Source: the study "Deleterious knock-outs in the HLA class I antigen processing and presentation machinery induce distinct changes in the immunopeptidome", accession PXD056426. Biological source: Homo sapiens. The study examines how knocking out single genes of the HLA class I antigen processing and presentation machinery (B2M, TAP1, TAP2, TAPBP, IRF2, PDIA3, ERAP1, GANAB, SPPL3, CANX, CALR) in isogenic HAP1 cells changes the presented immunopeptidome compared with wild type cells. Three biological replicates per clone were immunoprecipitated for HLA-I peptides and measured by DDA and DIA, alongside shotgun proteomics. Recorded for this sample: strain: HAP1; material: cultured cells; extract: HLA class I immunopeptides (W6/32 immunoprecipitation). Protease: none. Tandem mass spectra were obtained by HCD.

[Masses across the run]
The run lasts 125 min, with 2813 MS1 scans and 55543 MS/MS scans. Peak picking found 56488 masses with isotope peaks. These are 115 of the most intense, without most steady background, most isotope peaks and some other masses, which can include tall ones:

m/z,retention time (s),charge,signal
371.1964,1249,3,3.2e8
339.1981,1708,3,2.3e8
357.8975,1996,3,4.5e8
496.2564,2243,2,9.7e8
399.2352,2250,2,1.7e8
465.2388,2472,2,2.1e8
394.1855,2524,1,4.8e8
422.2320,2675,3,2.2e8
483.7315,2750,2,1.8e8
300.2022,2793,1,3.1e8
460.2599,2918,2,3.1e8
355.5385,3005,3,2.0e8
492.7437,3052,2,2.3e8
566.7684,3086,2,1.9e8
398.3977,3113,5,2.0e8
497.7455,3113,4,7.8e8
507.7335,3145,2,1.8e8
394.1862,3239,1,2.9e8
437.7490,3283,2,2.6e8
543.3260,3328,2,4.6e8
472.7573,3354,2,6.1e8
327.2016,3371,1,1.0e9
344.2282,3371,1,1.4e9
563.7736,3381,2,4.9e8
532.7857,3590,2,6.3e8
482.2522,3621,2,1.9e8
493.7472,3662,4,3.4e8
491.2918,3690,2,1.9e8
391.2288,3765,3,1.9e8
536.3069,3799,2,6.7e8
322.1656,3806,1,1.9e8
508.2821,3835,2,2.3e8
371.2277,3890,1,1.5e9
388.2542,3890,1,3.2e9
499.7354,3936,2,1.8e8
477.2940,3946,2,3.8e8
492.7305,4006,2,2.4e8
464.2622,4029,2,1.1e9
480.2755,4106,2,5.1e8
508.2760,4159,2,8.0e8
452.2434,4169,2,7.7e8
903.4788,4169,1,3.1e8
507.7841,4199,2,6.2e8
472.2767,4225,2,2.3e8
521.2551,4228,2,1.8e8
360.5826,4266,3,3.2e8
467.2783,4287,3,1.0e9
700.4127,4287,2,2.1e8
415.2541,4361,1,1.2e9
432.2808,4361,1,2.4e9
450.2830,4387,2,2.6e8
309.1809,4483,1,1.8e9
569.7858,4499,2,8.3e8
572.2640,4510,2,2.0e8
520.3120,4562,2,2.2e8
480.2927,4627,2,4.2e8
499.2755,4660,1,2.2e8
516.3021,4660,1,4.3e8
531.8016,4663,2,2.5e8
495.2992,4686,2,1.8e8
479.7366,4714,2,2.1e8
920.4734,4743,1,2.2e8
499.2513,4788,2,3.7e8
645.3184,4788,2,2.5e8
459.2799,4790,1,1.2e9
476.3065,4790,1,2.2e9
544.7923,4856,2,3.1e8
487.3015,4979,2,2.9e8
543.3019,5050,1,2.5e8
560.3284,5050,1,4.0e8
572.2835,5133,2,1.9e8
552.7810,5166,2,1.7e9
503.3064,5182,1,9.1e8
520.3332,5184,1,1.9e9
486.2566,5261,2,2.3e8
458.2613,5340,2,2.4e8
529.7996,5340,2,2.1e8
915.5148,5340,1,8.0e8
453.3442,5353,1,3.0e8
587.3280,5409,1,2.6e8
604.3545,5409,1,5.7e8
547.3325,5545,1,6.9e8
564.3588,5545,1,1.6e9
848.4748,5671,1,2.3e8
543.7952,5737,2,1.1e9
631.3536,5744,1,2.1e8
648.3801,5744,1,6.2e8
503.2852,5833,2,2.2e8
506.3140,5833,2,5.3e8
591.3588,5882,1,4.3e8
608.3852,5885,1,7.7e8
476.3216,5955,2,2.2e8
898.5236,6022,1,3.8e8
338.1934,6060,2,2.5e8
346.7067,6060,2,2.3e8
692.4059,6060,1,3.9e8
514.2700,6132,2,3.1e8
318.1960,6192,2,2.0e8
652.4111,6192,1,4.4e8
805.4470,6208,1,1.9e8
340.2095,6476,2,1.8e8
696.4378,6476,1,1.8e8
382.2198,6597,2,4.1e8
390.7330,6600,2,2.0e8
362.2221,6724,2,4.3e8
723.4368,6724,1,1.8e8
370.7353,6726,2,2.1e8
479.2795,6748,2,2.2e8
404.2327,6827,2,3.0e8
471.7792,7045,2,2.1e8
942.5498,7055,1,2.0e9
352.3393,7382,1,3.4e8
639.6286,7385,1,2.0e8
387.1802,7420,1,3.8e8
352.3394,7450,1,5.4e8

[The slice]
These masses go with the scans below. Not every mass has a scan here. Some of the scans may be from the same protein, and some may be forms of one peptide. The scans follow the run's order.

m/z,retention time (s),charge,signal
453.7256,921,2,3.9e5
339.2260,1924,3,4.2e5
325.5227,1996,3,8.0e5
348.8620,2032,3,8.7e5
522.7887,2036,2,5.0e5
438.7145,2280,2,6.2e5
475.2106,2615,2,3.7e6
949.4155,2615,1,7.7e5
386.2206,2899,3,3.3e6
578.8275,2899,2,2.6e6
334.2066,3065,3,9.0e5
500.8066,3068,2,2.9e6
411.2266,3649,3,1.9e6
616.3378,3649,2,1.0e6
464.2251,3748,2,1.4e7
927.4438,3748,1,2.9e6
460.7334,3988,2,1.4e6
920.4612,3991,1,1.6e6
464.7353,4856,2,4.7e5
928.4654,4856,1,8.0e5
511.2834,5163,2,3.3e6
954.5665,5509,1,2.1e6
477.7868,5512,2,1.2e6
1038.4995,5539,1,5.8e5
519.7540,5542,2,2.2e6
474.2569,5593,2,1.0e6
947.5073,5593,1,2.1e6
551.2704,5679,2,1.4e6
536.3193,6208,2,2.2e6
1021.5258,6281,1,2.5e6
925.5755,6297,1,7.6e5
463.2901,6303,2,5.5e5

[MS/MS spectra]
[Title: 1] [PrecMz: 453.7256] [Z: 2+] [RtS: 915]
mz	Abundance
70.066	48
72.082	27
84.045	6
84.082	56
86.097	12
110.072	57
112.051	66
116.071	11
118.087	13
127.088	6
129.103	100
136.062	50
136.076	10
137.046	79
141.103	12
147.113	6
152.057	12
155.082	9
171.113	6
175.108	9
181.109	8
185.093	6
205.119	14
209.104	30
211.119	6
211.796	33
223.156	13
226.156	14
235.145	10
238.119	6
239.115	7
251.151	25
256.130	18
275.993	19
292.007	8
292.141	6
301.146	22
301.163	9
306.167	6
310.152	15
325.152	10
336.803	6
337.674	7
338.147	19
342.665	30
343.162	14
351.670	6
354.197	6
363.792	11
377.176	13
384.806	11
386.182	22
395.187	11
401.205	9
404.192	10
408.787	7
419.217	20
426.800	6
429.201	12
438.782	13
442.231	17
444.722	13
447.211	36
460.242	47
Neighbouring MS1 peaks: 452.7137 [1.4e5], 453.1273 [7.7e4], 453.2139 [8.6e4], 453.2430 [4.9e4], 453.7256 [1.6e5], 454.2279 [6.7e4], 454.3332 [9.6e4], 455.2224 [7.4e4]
Call: HATHPGTSV
Assignment confidence: secure, 99%
Close rivals: none in contention
Protein: NHS-like protein 1 (NHSL1, Q5SYE7)
Fragment annotation:
110.072	imm(H)
70.066	imm(P)
460.242	y_5+
447.211	b_4+
342.665	b_7-H2O++
209.104	b_2+
72.082	imm(V)
301.146	b_6++
386.182	b_8-H2O++
419.217	a_4+
256.130	internal PGT
442.231	y_5-H2O+
310.152	b_3+
205.119	y_2+
343.162	internal PGTS
444.722	prec-H2O++
118.087	y_1+
429.201	b_4-H2O+
395.187	b_8++
181.109	a_2+
306.167	y_3+
351.670	b_7++
292.141	b_3-H2O+
238.119	internal PGT-H2O

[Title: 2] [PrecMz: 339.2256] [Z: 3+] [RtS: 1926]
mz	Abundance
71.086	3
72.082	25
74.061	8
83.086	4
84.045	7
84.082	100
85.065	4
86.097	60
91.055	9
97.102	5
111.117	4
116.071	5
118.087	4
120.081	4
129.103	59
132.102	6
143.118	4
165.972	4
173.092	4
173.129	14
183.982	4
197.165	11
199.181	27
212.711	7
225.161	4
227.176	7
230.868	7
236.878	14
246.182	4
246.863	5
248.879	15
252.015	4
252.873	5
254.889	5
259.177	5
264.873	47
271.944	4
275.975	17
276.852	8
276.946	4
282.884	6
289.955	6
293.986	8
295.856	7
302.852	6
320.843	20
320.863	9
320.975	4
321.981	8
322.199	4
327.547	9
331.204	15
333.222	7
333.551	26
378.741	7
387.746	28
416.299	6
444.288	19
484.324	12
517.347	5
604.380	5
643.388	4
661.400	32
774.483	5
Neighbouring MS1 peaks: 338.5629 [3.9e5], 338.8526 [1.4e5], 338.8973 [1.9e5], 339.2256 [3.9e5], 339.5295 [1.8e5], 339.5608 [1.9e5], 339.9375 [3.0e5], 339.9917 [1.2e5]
Call: KLLGSTKRL
Assignment confidence: secure, 99%
Close rivals: none in contention
Protein: Caskin-2 (CASKIN2, Q8WXE0)
Fragment annotation:
84.082	imm(K-NH3)
86.097	imm(L/I)
661.400	y_6+
387.746	y_7++
333.551	prec-NH3+++
444.288	y_8++
331.204	y_6++
74.061	imm(T)
378.741	y_7-H2O++
333.222	prec-H2O+++
416.299	y_3+
132.102	y_1+
517.347	y_4+
604.380	y_5+
259.177	y_4++
774.483	y_7+
225.161	b_2-NH3+
322.199	y_6-H2O++
643.388	y_6-H2O+

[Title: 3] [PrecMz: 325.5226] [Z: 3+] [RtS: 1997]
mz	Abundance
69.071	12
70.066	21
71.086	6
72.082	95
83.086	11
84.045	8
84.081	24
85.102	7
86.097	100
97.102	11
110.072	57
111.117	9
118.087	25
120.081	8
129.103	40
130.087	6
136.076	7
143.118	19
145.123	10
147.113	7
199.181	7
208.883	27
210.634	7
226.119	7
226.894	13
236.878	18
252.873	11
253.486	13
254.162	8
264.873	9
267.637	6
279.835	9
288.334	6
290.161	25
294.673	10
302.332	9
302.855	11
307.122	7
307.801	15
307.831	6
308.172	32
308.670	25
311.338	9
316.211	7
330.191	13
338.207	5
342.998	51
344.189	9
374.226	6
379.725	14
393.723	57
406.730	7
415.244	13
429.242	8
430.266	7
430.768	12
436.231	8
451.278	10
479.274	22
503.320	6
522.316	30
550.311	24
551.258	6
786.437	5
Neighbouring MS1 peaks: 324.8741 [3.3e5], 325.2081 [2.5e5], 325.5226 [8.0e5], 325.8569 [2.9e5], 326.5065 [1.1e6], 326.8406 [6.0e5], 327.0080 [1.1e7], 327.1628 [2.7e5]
Call: GLHPRPQAV
Assignment confidence: favoured, 80%
Close rivals: other [outside chance, 20%]
Protein: Solute carrier family 38 member 10 (SLC38A10, Q9HBR0), if the peptide is right
Fragment annotation:
86.097	imm(L/I)
72.082	imm(V)
110.072	imm(H)
393.723	b_7++
308.172	b_3+
118.087	y_1+
290.161	b_3-H2O+
550.311	internal PRPQA
479.274	internal PRPQ
70.066	imm(P)
143.118	a_2+
254.162	internal PR
84.045	imm(Q-NH3)
429.242	b_8++
226.119	internal PQ
786.437	b_7+

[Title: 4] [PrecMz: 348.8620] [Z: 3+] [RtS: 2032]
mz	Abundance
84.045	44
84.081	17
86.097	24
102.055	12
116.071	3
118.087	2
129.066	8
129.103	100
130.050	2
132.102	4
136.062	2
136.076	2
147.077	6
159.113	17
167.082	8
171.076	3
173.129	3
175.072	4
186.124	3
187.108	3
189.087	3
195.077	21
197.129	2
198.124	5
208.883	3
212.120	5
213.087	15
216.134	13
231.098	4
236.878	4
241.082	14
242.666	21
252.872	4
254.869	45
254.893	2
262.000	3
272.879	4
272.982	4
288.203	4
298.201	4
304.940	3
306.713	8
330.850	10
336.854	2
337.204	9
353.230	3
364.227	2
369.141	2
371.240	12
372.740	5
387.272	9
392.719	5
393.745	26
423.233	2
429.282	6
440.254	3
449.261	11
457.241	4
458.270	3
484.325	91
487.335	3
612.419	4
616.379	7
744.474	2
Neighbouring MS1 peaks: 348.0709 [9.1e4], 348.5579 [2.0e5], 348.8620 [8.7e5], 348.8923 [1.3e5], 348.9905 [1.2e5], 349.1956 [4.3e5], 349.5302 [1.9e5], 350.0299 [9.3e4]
Call: EESSKPVRL
Assignment confidence: secure, 99%
Close rivals: none in contention
Protein: General transcription factor IIF subunit 2 (GTF2F2, P13984)
Fragment annotation:
484.325	y_4+
84.045	imm(E-H2O)
393.745	y_7++
86.097	imm(L/I)
242.666	y_4++
84.081	imm(K-NH3)
241.082	b_2-H2O+
102.055	a_1+
449.261	y_8-H2O++
387.272	y_3+
306.713	y_5++
288.203	y_2+
612.419	y_5+
132.102	y_1+
298.201	y_5-NH3++
231.098	a_2+
457.241	b_8++
458.270	y_8++
353.230	internal PVR

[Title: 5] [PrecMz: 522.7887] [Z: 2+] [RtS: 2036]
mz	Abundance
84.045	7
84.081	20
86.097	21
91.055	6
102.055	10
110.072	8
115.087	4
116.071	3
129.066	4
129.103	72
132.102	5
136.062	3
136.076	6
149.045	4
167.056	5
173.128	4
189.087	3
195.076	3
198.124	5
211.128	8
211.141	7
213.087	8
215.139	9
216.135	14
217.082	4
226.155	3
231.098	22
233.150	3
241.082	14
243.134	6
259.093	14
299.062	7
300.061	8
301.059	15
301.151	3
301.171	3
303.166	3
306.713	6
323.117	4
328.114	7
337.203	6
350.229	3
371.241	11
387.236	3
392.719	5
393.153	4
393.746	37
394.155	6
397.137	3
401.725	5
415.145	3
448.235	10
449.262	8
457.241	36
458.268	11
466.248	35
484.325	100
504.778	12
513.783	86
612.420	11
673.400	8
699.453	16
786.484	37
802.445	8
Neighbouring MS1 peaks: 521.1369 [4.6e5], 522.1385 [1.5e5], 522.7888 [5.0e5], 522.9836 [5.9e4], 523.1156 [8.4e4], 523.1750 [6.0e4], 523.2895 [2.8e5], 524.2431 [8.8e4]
Same neutral mass as scan 4, in a different charge state and at about the same time. Shared peaks include that scan's b_8++, y_1+, y_4+, y_5+, y_5++, y_7++ and y_8++.
Call: EESSKPVRL
Assignment confidence: secure, 99%
Close rivals: none in contention
Protein: General transcription factor IIF subunit 2 (GTF2F2, P13984)
Fragment annotation:
484.325	y_4+
513.783	prec-H2O++
393.746	y_7++
786.484	y_7+
457.241	b_8++
231.098	a_2+
86.097	imm(L/I)
84.081	imm(K-NH3)
699.453	y_6+
241.082	b_2-H2O+
259.093	b_2+
216.135	internal SK
612.420	y_5+
458.268	y_8++
448.235	b_8-H2O++
102.055	a_1+
449.262	y_8-H2O++
84.045	imm(E-H2O)
328.114	b_3-H2O+
306.713	y_5++
132.102	y_1+
198.124	internal SK-H2O
217.082	internal ES
350.229	y_6++
189.087	internal ES-CO
226.155	internal KP
303.166	internal SSK
415.145	b_4-H2O+

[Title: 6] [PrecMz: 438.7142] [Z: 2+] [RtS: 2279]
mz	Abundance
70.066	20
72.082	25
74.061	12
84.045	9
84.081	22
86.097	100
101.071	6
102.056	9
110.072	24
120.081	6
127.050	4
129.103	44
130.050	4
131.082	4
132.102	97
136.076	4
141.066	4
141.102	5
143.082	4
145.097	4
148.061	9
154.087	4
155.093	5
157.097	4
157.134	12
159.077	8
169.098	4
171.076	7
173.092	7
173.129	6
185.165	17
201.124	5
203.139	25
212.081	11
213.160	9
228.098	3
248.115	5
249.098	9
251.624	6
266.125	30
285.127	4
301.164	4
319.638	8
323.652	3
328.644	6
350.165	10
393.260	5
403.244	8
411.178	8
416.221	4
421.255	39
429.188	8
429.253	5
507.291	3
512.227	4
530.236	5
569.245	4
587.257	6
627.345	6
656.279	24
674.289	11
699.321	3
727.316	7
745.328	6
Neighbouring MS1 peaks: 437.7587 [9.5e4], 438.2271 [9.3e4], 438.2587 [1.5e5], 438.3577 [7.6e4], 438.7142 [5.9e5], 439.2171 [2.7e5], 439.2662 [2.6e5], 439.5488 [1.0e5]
Call: HQYTGSAL
Assignment confidence: probable, 95%
Close rivals: none in contention
Protein: E3 ubiquitin-protein ligase UBR2 (UBR2, Q8IWV8)
Fragment annotation:
86.097	imm(L/I)
132.102	y_1+
266.125	b_2+
203.139	y_2+
656.279	b_6-H2O+
110.072	imm(H)
74.061	imm(T)
674.289	b_6+
84.045	imm(Q-NH3)
249.098	b_2-NH3+
159.077	internal TG
411.178	b_3-H2O+
429.188	b_3+
727.316	b_7-H2O+
328.644	b_6-H2O++
745.328	b_7+
101.071	imm(Q)
587.257	b_5+
530.236	b_4+
248.115	b_2-H2O+
285.127	b_5-H2O++
131.082	internal TG-CO
136.076	imm(Y)
569.245	b_5-H2O+
141.066	internal TG-H2O
512.227	b_4-H2O+

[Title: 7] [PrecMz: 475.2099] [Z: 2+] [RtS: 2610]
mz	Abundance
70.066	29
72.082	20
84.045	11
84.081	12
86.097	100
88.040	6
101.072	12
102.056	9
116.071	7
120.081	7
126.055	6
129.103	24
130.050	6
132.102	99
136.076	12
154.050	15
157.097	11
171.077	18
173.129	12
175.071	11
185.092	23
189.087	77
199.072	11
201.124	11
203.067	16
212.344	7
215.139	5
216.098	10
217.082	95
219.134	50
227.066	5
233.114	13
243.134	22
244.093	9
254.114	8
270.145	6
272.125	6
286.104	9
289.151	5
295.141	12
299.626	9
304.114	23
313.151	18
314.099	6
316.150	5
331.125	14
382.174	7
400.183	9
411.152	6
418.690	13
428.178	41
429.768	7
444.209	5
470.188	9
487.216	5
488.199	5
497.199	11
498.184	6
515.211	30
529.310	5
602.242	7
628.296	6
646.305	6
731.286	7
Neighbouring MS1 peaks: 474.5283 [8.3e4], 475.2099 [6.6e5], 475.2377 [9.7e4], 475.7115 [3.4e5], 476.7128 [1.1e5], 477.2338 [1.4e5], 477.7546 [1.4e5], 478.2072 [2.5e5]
Call: SESPSQDSL
Assignment confidence: secure, 99%
Close rivals: none in contention
Protein: Kanadaptin (SLC4A1AP, Q9BWU0)
Fragment annotation:
86.097	imm(L/I)
132.102	y_1+
217.082	b_2+
189.087	a_2+
219.134	y_2+
428.178	internal PSQD
515.211	internal PSQDS
70.066	imm(P)
304.114	b_3+
185.092	internal SP
313.151	internal PSQ
203.067	internal DS
331.125	internal SQD
101.072	imm(Q)
295.141	internal PSQ-H2O
84.045	imm(E-H2O)
175.071	internal DS-CO
201.124	y_2-H2O+
199.072	b_2-H2O+
157.097	internal SP-CO
216.098	internal SQ
400.183	internal SPSQ
102.056	imm(E)
286.104	b_3-H2O+
470.188	b_5-H2O+
244.093	internal QD
254.114	internal SPS-H2O
731.286	b_7+
272.125	internal SPS
646.305	y_6+
88.040	imm(D)
628.296	y_6-H2O+
444.209	y_4-H2O+
316.150	y_3-H2O+
488.199	b_5+

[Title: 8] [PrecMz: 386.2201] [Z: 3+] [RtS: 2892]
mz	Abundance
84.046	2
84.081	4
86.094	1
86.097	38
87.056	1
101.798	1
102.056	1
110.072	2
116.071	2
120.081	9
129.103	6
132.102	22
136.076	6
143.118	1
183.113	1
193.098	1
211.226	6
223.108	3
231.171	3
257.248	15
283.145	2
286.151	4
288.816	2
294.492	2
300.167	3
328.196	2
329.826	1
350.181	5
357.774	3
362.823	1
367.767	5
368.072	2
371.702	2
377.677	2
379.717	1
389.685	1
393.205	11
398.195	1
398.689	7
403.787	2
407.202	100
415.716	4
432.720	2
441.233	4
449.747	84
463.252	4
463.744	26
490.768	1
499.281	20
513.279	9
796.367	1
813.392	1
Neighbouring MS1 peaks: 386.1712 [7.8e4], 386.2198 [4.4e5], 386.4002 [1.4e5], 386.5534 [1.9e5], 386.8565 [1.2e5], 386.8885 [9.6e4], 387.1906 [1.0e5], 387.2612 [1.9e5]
Call: REERQNIVL
Assignment confidence: secure, 99%
Close rivals: none in contention
Protein: Vacuole membrane protein 1 (VMP1, Q96GC9)
Fragment annotation:
407.202	b_6++
86.097	imm(L/I)
463.744	b_7++
132.102	y_1+
513.279	b_8++
398.689	b_6-NH3++
350.181	b_5++
286.151	b_2+
231.171	y_2+
84.046	imm(E-H2O)
813.392	b_6+
102.056	imm(E)
796.367	b_6-NH3+
398.195	b_6-H2O++
87.056	imm(N)

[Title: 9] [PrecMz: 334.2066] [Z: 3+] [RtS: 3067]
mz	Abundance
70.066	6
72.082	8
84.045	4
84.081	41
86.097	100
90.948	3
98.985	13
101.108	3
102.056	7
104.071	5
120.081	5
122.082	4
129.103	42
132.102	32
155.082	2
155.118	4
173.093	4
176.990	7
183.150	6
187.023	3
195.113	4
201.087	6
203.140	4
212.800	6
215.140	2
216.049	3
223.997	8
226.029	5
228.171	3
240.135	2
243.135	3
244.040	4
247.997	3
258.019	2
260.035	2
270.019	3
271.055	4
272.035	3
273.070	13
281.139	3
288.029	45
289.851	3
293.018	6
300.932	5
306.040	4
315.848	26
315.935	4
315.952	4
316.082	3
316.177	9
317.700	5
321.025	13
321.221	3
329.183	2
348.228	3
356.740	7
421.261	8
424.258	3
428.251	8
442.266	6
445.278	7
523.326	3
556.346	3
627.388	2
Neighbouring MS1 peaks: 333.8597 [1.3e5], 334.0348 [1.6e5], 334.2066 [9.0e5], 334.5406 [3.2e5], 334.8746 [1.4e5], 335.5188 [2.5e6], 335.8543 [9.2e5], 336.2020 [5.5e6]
Call: KVAEKLEAL
Assignment confidence: probable, 90%
Close rivals: none in contention
Protein: Ran-specific GTPase-activating protein (RANBP1, P43487)
Fragment annotation:
86.097	imm(L/I)
84.081	imm(K-NH3)
132.102	y_1+
72.082	imm(V)
428.251	b_4+
102.056	imm(E)
442.266	internal AEKL
84.045	imm(E-H2O)
203.140	y_2+
556.346	b_5+
101.108	a_1+
228.171	b_2+
329.183	internal AEK

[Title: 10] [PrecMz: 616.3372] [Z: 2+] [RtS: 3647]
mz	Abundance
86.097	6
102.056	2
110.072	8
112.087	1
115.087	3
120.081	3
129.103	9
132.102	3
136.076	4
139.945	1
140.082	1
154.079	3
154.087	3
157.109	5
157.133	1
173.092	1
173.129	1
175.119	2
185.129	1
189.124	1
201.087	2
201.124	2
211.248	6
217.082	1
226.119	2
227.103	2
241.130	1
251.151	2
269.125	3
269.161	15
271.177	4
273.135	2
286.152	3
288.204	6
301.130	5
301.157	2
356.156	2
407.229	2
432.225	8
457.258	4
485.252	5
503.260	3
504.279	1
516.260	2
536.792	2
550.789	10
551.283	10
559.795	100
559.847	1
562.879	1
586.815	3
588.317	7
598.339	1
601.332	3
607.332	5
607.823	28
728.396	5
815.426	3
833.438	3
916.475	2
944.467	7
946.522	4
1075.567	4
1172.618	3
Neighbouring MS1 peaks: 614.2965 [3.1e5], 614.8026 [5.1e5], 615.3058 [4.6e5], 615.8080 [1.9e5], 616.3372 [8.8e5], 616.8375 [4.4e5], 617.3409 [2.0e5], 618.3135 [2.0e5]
Call: RELSEISERL
Assignment confidence: secure, 99%
Close rivals: none in contention
Protein: Kanadaptin (SLC4A1AP, Q9BWU0)
Fragment annotation:
607.823	prec-NH3++
550.789	b_9++
944.467	b_8+
86.097	imm(L/I)
288.204	y_2+
728.396	b_6+
607.332	prec-H2O++
1075.567	y_9+
271.177	y_2-NH3+
946.522	y_8+
132.102	y_1+
833.438	y_7+
269.125	b_2-NH3+
815.426	b_7+
286.152	b_2+
102.056	imm(E)
916.475	a_8+
112.087	imm(R-NH3)
504.279	y_4+

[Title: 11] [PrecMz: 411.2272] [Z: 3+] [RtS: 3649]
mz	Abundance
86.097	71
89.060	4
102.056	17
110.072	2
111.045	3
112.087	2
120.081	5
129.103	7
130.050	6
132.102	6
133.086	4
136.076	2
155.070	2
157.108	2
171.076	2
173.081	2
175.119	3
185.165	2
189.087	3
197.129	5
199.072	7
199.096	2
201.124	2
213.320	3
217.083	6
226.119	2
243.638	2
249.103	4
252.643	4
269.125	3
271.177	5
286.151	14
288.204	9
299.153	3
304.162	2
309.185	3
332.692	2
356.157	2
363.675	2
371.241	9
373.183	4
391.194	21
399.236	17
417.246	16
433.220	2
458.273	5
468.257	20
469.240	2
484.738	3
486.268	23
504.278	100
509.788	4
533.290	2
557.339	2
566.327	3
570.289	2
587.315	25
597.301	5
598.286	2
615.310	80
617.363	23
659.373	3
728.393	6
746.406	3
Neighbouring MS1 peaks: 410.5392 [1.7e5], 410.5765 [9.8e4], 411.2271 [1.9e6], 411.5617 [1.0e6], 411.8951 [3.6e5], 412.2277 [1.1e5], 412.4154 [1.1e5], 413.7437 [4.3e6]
Same neutral mass as scan 10, in a different charge state and at about the same time. Shared peaks include that scan's b_2+, b_6+, y_1+, y_2+ and y_4+.
Call: RELSEISERL
Assignment confidence: secure, 99%
Close rivals: none in contention
Protein: Kanadaptin (SLC4A1AP, Q9BWU0)
Fragment annotation:
504.278	y_4+
615.310	b_5+
86.097	imm(L/I)
587.315	a_5+
486.268	b_4+
617.363	y_5+
468.257	b_4-H2O+
399.236	b_3+
102.056	imm(E)
417.246	y_3+
286.151	b_2+
288.204	y_2+
371.241	a_3+
199.072	internal SE-H2O
132.102	y_1+
728.393	b_6+
217.083	internal SE
597.301	b_5-H2O+
458.273	a_4+
271.177	y_2-NH3+
252.643	y_4++
373.183	internal SER
189.087	internal SE-CO
299.153	b_5-H2O++
309.185	y_5++
746.406	y_6+
269.125	b_2-NH3+
598.286	b_5-NH3+
469.240	b_4-NH3+
243.638	b_4++
201.124	internal LS
112.087	imm(R-NH3)

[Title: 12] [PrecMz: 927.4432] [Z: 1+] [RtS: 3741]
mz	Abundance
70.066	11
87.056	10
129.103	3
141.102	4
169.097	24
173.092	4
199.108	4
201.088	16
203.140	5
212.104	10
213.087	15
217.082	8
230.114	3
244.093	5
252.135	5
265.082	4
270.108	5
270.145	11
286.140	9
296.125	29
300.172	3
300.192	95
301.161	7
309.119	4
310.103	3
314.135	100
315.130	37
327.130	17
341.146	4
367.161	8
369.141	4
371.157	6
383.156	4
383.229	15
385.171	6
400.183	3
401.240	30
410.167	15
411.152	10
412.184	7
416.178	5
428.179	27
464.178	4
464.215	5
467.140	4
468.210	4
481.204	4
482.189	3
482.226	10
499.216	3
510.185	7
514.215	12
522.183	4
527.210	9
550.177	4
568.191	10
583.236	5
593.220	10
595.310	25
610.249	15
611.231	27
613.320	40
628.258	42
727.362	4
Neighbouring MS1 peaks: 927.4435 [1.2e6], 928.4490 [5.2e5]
Call: AENPDTPAL
Assignment confidence: secure, 99%
Close rivals: none in contention
Protein: Protein Daple (CCDC88C, Q9P219)
Fragment annotation:
314.135	internal PDT
300.192	y_3+
628.258	b_6+
613.320	y_6+
315.130	b_3+
401.240	y_4+
296.125	internal PDT-H2O
611.231	b_6-NH3+
428.179	internal NPDT
595.310	y_6-H2O+
169.097	internal PA
327.130	internal NPD
201.088	b_2+
213.087	internal PD
610.249	b_6-H2O+
383.229	y_4-H2O+
270.145	internal TPA
70.066	imm(P)
212.104	internal NP
482.226	internal PDTPA
87.056	imm(N)
527.210	b_5+
217.082	internal DT
412.184	b_4+
510.185	b_5-NH3+
385.171	internal DTPA
252.135	internal TPA-H2O
244.093	internal EN
203.140	y_2+
141.102	internal PA-CO
727.362	y_7+
199.108	internal TP
341.146	internal ENP
173.092	a_2+
499.216	a_5+

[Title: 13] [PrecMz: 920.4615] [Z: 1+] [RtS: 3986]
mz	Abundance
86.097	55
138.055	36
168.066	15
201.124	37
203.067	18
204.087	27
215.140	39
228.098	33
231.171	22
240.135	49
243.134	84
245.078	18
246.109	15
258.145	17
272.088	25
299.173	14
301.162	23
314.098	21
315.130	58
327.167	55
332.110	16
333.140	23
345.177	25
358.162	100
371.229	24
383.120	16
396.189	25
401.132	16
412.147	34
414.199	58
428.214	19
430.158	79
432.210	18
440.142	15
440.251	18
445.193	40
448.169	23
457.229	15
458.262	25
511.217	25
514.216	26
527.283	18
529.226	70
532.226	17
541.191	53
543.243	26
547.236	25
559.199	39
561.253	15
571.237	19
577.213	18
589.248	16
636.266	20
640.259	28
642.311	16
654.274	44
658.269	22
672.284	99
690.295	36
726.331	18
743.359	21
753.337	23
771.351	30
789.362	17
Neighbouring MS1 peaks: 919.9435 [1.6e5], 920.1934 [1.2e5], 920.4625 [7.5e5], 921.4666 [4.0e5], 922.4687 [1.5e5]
Call: LEDSSGTVL
Assignment confidence: secure, 99%
Close rivals: none in contention
Protein: Angiomotin-like protein 2 (AMOTL2, Q9Y2J4)
Fragment annotation:
358.162	b_3+
672.284	b_7-H2O+
243.134	b_2+
86.097	imm(L/I)
240.135	internal GTV-H2O
445.193	b_4+
215.140	a_2+
690.295	b_7+
228.098	internal SGT-H2O
771.351	b_8-H2O+
514.216	b_5-H2O+
458.262	y_5-H2O+
345.177	internal SGTV
371.229	y_4-H2O+
333.140	internal SSGT
231.171	y_2+
314.098	internal EDS-H2O
571.237	b_6-H2O+
789.362	b_8+
532.226	b_5+
258.145	internal GTV
332.110	internal EDS
589.248	b_6+
246.109	internal SGT
561.253	a_6+

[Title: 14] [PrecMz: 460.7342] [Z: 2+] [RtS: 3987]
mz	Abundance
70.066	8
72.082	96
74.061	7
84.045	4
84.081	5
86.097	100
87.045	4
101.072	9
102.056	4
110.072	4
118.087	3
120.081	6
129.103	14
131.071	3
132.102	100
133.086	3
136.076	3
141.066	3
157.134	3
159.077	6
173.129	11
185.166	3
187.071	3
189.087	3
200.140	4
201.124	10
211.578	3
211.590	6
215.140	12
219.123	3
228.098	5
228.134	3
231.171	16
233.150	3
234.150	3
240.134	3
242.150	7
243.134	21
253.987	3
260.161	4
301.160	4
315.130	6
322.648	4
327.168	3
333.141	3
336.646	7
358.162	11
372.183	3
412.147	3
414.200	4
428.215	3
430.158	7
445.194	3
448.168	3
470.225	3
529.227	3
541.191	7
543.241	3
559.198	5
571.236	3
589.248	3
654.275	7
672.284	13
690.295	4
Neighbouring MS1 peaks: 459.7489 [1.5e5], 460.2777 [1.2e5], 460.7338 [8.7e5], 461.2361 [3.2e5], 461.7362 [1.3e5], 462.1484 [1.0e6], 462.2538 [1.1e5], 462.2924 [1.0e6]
Same neutral mass as scan 13, in a different charge state and at about the same time. Shared peaks include that scan's b_2+, b_3+, b_4+, b_6+, b_7+ and y_2+.
Call: LEDSSGTVL
Assignment confidence: secure, 99%
Close rivals: none in contention
Protein: Angiomotin-like protein 2 (AMOTL2, Q9Y2J4)
Fragment annotation:
132.102	y_1+
86.097	imm(L/I)
72.082	imm(V)
243.134	b_2+
231.171	y_2+
672.284	b_7-H2O+
215.140	a_2+
358.162	b_3+
173.129	internal TV-CO
201.124	internal TV
74.061	imm(T)
159.077	internal GT
690.295	b_7+
84.045	imm(E-H2O)
102.056	imm(E)
589.248	b_6+
445.194	b_4+
141.066	internal GT-H2O
571.236	b_6-H2O+
333.141	internal SSGT

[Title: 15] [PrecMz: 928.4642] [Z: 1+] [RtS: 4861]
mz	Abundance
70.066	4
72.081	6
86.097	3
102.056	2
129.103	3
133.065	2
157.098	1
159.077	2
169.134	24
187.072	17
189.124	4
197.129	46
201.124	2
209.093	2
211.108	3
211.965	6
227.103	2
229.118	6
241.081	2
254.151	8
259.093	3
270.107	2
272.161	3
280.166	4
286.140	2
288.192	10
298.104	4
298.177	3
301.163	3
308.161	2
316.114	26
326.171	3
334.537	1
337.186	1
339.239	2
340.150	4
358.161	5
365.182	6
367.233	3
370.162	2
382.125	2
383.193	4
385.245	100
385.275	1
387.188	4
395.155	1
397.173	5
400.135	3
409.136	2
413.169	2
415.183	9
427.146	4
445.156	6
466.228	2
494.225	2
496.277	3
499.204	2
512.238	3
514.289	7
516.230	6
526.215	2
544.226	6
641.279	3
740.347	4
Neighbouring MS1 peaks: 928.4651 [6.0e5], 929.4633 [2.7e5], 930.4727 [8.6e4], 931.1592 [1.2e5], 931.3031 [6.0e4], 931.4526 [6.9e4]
Call: GEEVEPVGL
Assignment confidence: secure, 99%
Close rivals: none in contention
Protein: Multifunctional protein CAD (CAD, P27708)
Fragment annotation:
385.245	y_4+
197.129	internal PV
316.114	b_3+
169.134	internal PV-CO
187.072	b_2+
288.192	y_3+
415.183	b_4+
254.151	internal PVG
514.289	y_5+
229.118	internal EV
516.230	a_5+
72.081	imm(V)
544.226	b_5+
397.173	b_4-H2O+
358.161	internal EEV
189.124	y_2+
383.193	internal EPVG
740.347	b_7+
70.066	imm(P)
340.150	internal EEV-H2O
387.188	a_4+
496.277	y_5-H2O+
129.103	internal VG-CO
86.097	imm(L/I)
641.279	b_6+
259.093	internal EE
367.233	y_4-H2O+
326.171	internal VEP
211.108	internal EV-H2O
102.056	imm(E)
227.103	internal EP
201.124	internal EV-CO
159.077	a_2+
526.215	b_5-H2O+
209.093	internal EP-H2O
308.161	internal VEP-H2O
241.081	internal EE-H2O
157.098	internal VG

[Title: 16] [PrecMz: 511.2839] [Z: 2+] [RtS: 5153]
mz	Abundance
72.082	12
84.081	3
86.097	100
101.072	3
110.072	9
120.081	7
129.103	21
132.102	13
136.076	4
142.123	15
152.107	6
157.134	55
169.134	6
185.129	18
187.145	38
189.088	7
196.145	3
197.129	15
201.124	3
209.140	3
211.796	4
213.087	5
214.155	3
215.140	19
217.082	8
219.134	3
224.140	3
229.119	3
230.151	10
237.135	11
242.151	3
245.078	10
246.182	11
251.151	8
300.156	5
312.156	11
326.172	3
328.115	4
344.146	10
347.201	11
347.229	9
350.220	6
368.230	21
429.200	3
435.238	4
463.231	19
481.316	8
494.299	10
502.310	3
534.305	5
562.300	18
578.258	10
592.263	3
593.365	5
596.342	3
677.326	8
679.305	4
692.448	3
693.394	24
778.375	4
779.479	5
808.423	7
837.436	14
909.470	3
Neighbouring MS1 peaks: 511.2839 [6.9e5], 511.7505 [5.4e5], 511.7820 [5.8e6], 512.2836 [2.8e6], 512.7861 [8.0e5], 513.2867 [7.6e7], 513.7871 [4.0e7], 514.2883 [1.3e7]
Call: ALDEVFTKV
Assignment confidence: secure, 99%
Close rivals: none in contention
Protein: Neudesin (NENF, Q9UMX5)
Fragment annotation:
86.097	imm(L/I)
157.134	a_2+
185.129	b_2+
837.436	y_7+
72.082	imm(V)
246.182	y_2+
344.146	internal DEV
494.299	y_4+
347.229	y_3+
120.081	imm(F)
300.156	b_3+
593.365	y_5+
429.200	b_4+
84.081	imm(K-NH3)

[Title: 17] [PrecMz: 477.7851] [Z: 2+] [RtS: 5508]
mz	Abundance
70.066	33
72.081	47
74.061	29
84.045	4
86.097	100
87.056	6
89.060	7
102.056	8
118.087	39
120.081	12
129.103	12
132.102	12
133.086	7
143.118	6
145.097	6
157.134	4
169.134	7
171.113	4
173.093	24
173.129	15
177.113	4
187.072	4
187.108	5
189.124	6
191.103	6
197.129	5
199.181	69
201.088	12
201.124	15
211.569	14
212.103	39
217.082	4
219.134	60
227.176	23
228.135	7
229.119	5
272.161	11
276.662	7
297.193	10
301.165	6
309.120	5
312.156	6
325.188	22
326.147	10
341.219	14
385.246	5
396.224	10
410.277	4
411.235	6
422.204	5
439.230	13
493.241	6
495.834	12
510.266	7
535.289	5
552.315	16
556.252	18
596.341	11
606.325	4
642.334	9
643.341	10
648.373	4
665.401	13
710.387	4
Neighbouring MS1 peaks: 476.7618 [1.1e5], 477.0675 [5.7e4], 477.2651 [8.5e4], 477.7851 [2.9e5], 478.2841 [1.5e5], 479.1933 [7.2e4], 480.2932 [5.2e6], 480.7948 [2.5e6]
Call: LINPNIATV
Assignment confidence: secure, 99%
Close rivals: none in contention
Protein: Multifunctional protein CAD (CAD, P27708)
Fragment annotation:
86.097	imm(L/I)
199.181	a_2+
219.134	y_2+
72.081	imm(V)
118.087	y_1+
212.103	internal NP
70.066	imm(P)
74.061	imm(T)
173.093	internal AT
227.176	b_2+
325.188	internal INP
552.315	b_5+
201.124	y_2-H2O+
341.219	b_3+
665.401	b_6+
439.230	internal INPN
272.161	y_3-H2O+
596.341	y_6-H2O+
326.147	internal NPN
396.224	internal PNIA
228.135	internal IN
145.097	internal AT-CO
87.056	imm(N)
535.289	b_5-NH3+
385.246	y_4-H2O+
648.373	b_6-NH3+
710.387	y_7-H2O+

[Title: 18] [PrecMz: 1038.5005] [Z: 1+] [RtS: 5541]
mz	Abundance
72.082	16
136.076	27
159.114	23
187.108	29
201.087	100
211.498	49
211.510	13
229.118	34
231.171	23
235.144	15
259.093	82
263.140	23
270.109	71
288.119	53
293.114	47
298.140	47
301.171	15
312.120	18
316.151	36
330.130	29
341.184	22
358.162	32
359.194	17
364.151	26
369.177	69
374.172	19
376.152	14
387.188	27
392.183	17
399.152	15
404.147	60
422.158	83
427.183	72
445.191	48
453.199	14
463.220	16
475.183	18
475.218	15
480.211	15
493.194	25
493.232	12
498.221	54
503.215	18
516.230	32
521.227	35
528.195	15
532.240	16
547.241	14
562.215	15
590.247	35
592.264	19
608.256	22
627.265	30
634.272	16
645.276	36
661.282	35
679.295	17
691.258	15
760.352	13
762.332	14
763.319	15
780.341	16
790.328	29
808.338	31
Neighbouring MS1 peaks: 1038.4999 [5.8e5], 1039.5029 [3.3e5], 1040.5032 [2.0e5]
Call: AESVEEYVL
Assignment confidence: secure, 99%
Close rivals: none in contention
Protein: Integrator complex subunit 1 (INTS1, Q8N201)
Fragment annotation:
201.087	b_2+
422.158	internal EEY
369.177	b_4-H2O+
404.147	internal EEY-H2O
498.221	b_5-H2O+
288.119	b_3+
445.191	internal ESVE
298.140	internal ESV-H2O
316.151	internal ESV
645.276	b_6+
521.227	internal VEEY
516.230	b_5+
358.162	internal VEE
808.338	b_7+
627.265	b_6-H2O+
790.328	b_7-H2O+
136.076	imm(Y)
387.188	b_4+
231.171	y_2+
374.172	internal EYV-H2O
392.183	internal EYV
359.194	a_4+
780.341	a_7+
72.082	imm(V)

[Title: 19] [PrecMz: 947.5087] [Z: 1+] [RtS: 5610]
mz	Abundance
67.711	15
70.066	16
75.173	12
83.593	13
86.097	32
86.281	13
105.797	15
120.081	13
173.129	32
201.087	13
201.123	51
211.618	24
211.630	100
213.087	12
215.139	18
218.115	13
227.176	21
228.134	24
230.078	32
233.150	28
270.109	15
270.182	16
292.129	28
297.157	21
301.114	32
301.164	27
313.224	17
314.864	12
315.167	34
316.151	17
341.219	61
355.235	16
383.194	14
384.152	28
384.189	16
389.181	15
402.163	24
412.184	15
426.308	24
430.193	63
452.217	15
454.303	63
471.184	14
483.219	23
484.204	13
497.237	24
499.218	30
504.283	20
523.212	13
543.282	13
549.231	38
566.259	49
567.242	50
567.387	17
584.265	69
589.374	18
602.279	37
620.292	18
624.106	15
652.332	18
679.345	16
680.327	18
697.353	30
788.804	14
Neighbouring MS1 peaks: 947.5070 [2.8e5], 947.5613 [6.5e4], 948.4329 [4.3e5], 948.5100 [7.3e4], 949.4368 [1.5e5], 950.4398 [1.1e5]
Call: SLNDATITL
Assignment confidence: secure, 99%
Close rivals: none in contention
Protein: Nectin-3 (NECTIN3, Q9NQS3)
Fragment annotation:
584.265	b_6-H2O+
430.193	b_4+
201.123	b_2+
602.279	b_6+
315.167	b_3+
173.129	a_2+
301.114	internal NDA
86.097	imm(L/I)
697.353	b_7-H2O+
233.150	y_2+
402.163	internal NDAT
483.219	b_5-H2O+
215.139	y_2-H2O+
412.184	b_4-H2O+
484.204	b_5-NH3+

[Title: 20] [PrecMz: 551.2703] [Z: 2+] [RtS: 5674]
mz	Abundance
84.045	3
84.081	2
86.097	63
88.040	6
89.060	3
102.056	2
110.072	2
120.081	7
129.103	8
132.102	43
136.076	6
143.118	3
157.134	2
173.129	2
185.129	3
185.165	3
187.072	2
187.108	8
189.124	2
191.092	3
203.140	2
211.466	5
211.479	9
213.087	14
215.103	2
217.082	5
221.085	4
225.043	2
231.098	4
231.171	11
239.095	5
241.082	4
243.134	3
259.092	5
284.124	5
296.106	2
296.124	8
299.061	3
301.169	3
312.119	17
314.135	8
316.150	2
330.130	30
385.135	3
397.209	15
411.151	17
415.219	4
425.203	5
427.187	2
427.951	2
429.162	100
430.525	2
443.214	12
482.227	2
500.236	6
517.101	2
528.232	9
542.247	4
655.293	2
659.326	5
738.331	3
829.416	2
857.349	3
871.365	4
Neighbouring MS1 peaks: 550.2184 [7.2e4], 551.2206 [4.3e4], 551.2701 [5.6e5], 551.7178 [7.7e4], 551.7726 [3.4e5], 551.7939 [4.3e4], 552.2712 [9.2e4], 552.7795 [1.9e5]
Call: EEALPDTDVL
Assignment confidence: secure, 99%
Close rivals: none in contention
Protein: Multifunctional protein CAD (CAD, P27708)
Fragment annotation:
429.162	internal PDTD
86.097	imm(L/I)
132.102	y_1+
330.130	b_3+
312.119	b_3-H2O+
397.209	internal ALPD
443.214	b_4+
231.171	y_2+
528.232	internal PDTDV
314.135	internal PDT
296.124	internal PDT-H2O
88.040	imm(D)
259.092	b_2+
425.203	b_4-H2O+
659.326	y_6+
241.082	b_2-H2O+
871.365	b_8+
415.219	a_4+
231.098	a_2+
84.045	imm(E-H2O)
738.331	b_7-H2O+
316.150	internal TDV
655.293	b_6+
102.056	a_1+

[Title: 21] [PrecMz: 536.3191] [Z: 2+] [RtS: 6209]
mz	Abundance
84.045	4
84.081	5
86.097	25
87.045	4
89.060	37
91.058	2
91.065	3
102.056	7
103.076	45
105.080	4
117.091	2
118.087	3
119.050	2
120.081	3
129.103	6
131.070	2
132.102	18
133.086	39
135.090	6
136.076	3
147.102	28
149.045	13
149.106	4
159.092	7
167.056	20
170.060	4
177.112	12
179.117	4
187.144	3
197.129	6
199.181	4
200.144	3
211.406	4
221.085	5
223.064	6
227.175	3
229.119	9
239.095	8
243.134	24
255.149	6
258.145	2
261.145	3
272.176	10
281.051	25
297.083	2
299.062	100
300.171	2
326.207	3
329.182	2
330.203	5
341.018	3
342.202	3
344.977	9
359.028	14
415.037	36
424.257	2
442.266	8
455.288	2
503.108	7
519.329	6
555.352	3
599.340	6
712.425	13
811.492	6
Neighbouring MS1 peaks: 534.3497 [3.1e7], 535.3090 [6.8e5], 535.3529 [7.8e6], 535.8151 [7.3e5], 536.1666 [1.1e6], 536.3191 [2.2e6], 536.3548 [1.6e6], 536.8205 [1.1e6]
Call: KEVLEIVEL
Assignment confidence: secure, 99%
Close rivals: none in contention
Protein: Ral GTPase-activating protein subunit beta (RALGAPB, Q86X10)
Fragment annotation:
86.097	imm(L/I)
243.134	y_2-H2O+
132.102	y_1+
712.425	b_6+
102.056	imm(E)
811.492	b_7+
599.340	b_5+
84.081	imm(K-NH3)
84.045	imm(E-H2O)
342.202	y_3-H2O+
261.145	y_2+
455.288	y_4-H2O+
258.145	b_2+
300.171	b_5++

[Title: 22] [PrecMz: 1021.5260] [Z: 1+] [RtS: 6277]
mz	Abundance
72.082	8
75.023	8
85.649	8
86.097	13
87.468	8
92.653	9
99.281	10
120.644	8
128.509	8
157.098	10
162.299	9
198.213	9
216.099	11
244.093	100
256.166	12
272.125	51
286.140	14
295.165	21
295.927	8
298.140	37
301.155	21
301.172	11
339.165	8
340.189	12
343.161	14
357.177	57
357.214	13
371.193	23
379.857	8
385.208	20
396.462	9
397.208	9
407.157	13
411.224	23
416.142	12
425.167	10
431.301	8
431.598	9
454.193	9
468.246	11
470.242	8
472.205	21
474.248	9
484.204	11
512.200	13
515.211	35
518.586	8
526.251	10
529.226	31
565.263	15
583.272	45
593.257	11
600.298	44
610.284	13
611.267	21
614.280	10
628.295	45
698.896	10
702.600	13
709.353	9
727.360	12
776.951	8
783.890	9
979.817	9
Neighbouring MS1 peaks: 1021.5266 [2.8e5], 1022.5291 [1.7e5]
Call: NEIDGVVYL
Assignment confidence: secure, 99%
Close rivals: none in contention
Protein: Protocadherin-20 (PCDH20, Q8N6Y1)
Fragment annotation:
244.093	b_2+
357.177	b_3+
272.125	internal DGV
628.295	b_6+
600.298	a_6+
529.226	b_5+
371.193	internal DGVV
611.267	b_6-NH3+
472.205	b_4+
295.165	y_2+
385.208	internal IDGV
286.140	internal IDG
86.097	imm(L/I)
610.284	b_6-H2O+
512.200	b_5-NH3+
256.166	internal GVV
727.360	b_7+
216.099	a_2+
709.353	b_7-H2O+
454.193	b_4-H2O+
72.082	imm(V)

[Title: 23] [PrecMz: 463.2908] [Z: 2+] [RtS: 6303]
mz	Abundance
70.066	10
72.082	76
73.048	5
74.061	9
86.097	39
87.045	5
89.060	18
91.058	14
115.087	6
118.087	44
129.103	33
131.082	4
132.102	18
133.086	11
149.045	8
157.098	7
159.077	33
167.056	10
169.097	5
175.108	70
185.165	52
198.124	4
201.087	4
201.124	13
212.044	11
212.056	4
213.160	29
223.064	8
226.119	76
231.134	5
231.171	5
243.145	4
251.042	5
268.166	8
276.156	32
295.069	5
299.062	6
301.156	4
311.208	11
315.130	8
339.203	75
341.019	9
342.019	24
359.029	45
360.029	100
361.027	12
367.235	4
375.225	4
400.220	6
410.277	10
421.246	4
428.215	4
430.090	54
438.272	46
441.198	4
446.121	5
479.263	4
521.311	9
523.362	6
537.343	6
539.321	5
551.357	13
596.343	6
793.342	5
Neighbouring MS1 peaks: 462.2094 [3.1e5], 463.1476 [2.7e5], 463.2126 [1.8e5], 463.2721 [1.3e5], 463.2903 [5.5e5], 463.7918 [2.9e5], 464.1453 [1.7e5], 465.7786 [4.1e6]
Call: VLPQIVTGV
Assignment confidence: secure, 99%
Close rivals: none in contention
Protein: Multidrug and toxin extrusion protein 1 (SLC47A1, Q96FL8)
Fragment annotation:
72.082	imm(V)
339.203	internal LPQ
175.108	y_2+
185.165	a_2+
438.272	b_4+
118.087	y_1+
86.097	imm(L/I)
276.156	y_3+
213.160	b_2+
551.357	b_5+
410.277	a_4+
70.066	imm(P)
74.061	imm(T)
157.098	y_2-H2O+
523.362	a_5+
596.343	internal PQIVTG
539.321	internal PQIVT
421.246	b_4-NH3+
375.225	y_4+

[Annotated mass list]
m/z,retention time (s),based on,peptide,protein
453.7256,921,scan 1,HATHPGTSV,NHSL1
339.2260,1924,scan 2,KLLGSTKRL,CASKIN2
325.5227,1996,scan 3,GLHPRPQAV (uncertain),"SLC38A10, if the peptide is right"
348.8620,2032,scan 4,EESSKPVRL,GTF2F2
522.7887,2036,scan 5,EESSKPVRL,GTF2F2
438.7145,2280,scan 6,HQYTGSAL,UBR2
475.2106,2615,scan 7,SESPSQDSL,SLC4A1AP
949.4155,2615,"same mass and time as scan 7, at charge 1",SESPSQDSL,SLC4A1AP
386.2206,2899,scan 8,REERQNIVL,VMP1
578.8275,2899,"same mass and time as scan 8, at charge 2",REERQNIVL,VMP1
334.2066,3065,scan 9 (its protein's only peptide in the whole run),KVAEKLEAL,RANBP1 (rests on one peptide)
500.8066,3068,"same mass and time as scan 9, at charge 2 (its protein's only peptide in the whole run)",KVAEKLEAL,RANBP1 (rests on one peptide)
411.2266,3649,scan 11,RELSEISERL,SLC4A1AP
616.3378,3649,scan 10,RELSEISERL,SLC4A1AP
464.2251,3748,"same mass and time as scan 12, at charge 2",AENPDTPAL,CCDC88C
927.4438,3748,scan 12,AENPDTPAL,CCDC88C
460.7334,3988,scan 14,LEDSSGTVL,AMOTL2
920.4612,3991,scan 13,LEDSSGTVL,AMOTL2
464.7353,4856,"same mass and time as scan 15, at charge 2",GEEVEPVGL,CAD
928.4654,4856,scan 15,GEEVEPVGL,CAD
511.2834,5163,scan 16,ALDEVFTKV,NENF
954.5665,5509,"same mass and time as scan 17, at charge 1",LINPNIATV,CAD
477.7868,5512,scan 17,LINPNIATV,CAD
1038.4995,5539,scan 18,AESVEEYVL,INTS1
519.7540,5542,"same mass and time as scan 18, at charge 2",AESVEEYVL,INTS1
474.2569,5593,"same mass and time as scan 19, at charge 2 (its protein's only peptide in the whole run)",SLNDATITL,NECTIN3 (rests on one peptide)
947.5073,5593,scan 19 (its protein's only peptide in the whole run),SLNDATITL,NECTIN3 (rests on one peptide)
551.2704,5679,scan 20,EEALPDTDVL,CAD
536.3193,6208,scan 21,KEVLEIVEL,RALGAPB
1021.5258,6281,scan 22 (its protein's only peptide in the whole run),NEIDGVVYL,PCDH20 (rests on one peptide)
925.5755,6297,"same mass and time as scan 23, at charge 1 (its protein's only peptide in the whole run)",VLPQIVTGV,SLC47A1 (rests on one peptide)
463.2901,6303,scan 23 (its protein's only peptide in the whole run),VLPQIVTGV,SLC47A1 (rests on one peptide)

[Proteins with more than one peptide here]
- Scans 7, 10 and 11: 2 peptides of Kanadaptin (SLC4A1AP, Q9BWU0). These scans cover residues 457-466 and 474-482 of its 742 residues.
- Scans 15, 17 and 20: 3 peptides of Multifunctional protein CAD (CAD, P27708). These scans cover residues 432-440, 1244-1252 and 2133-2142 of its 2225 residues.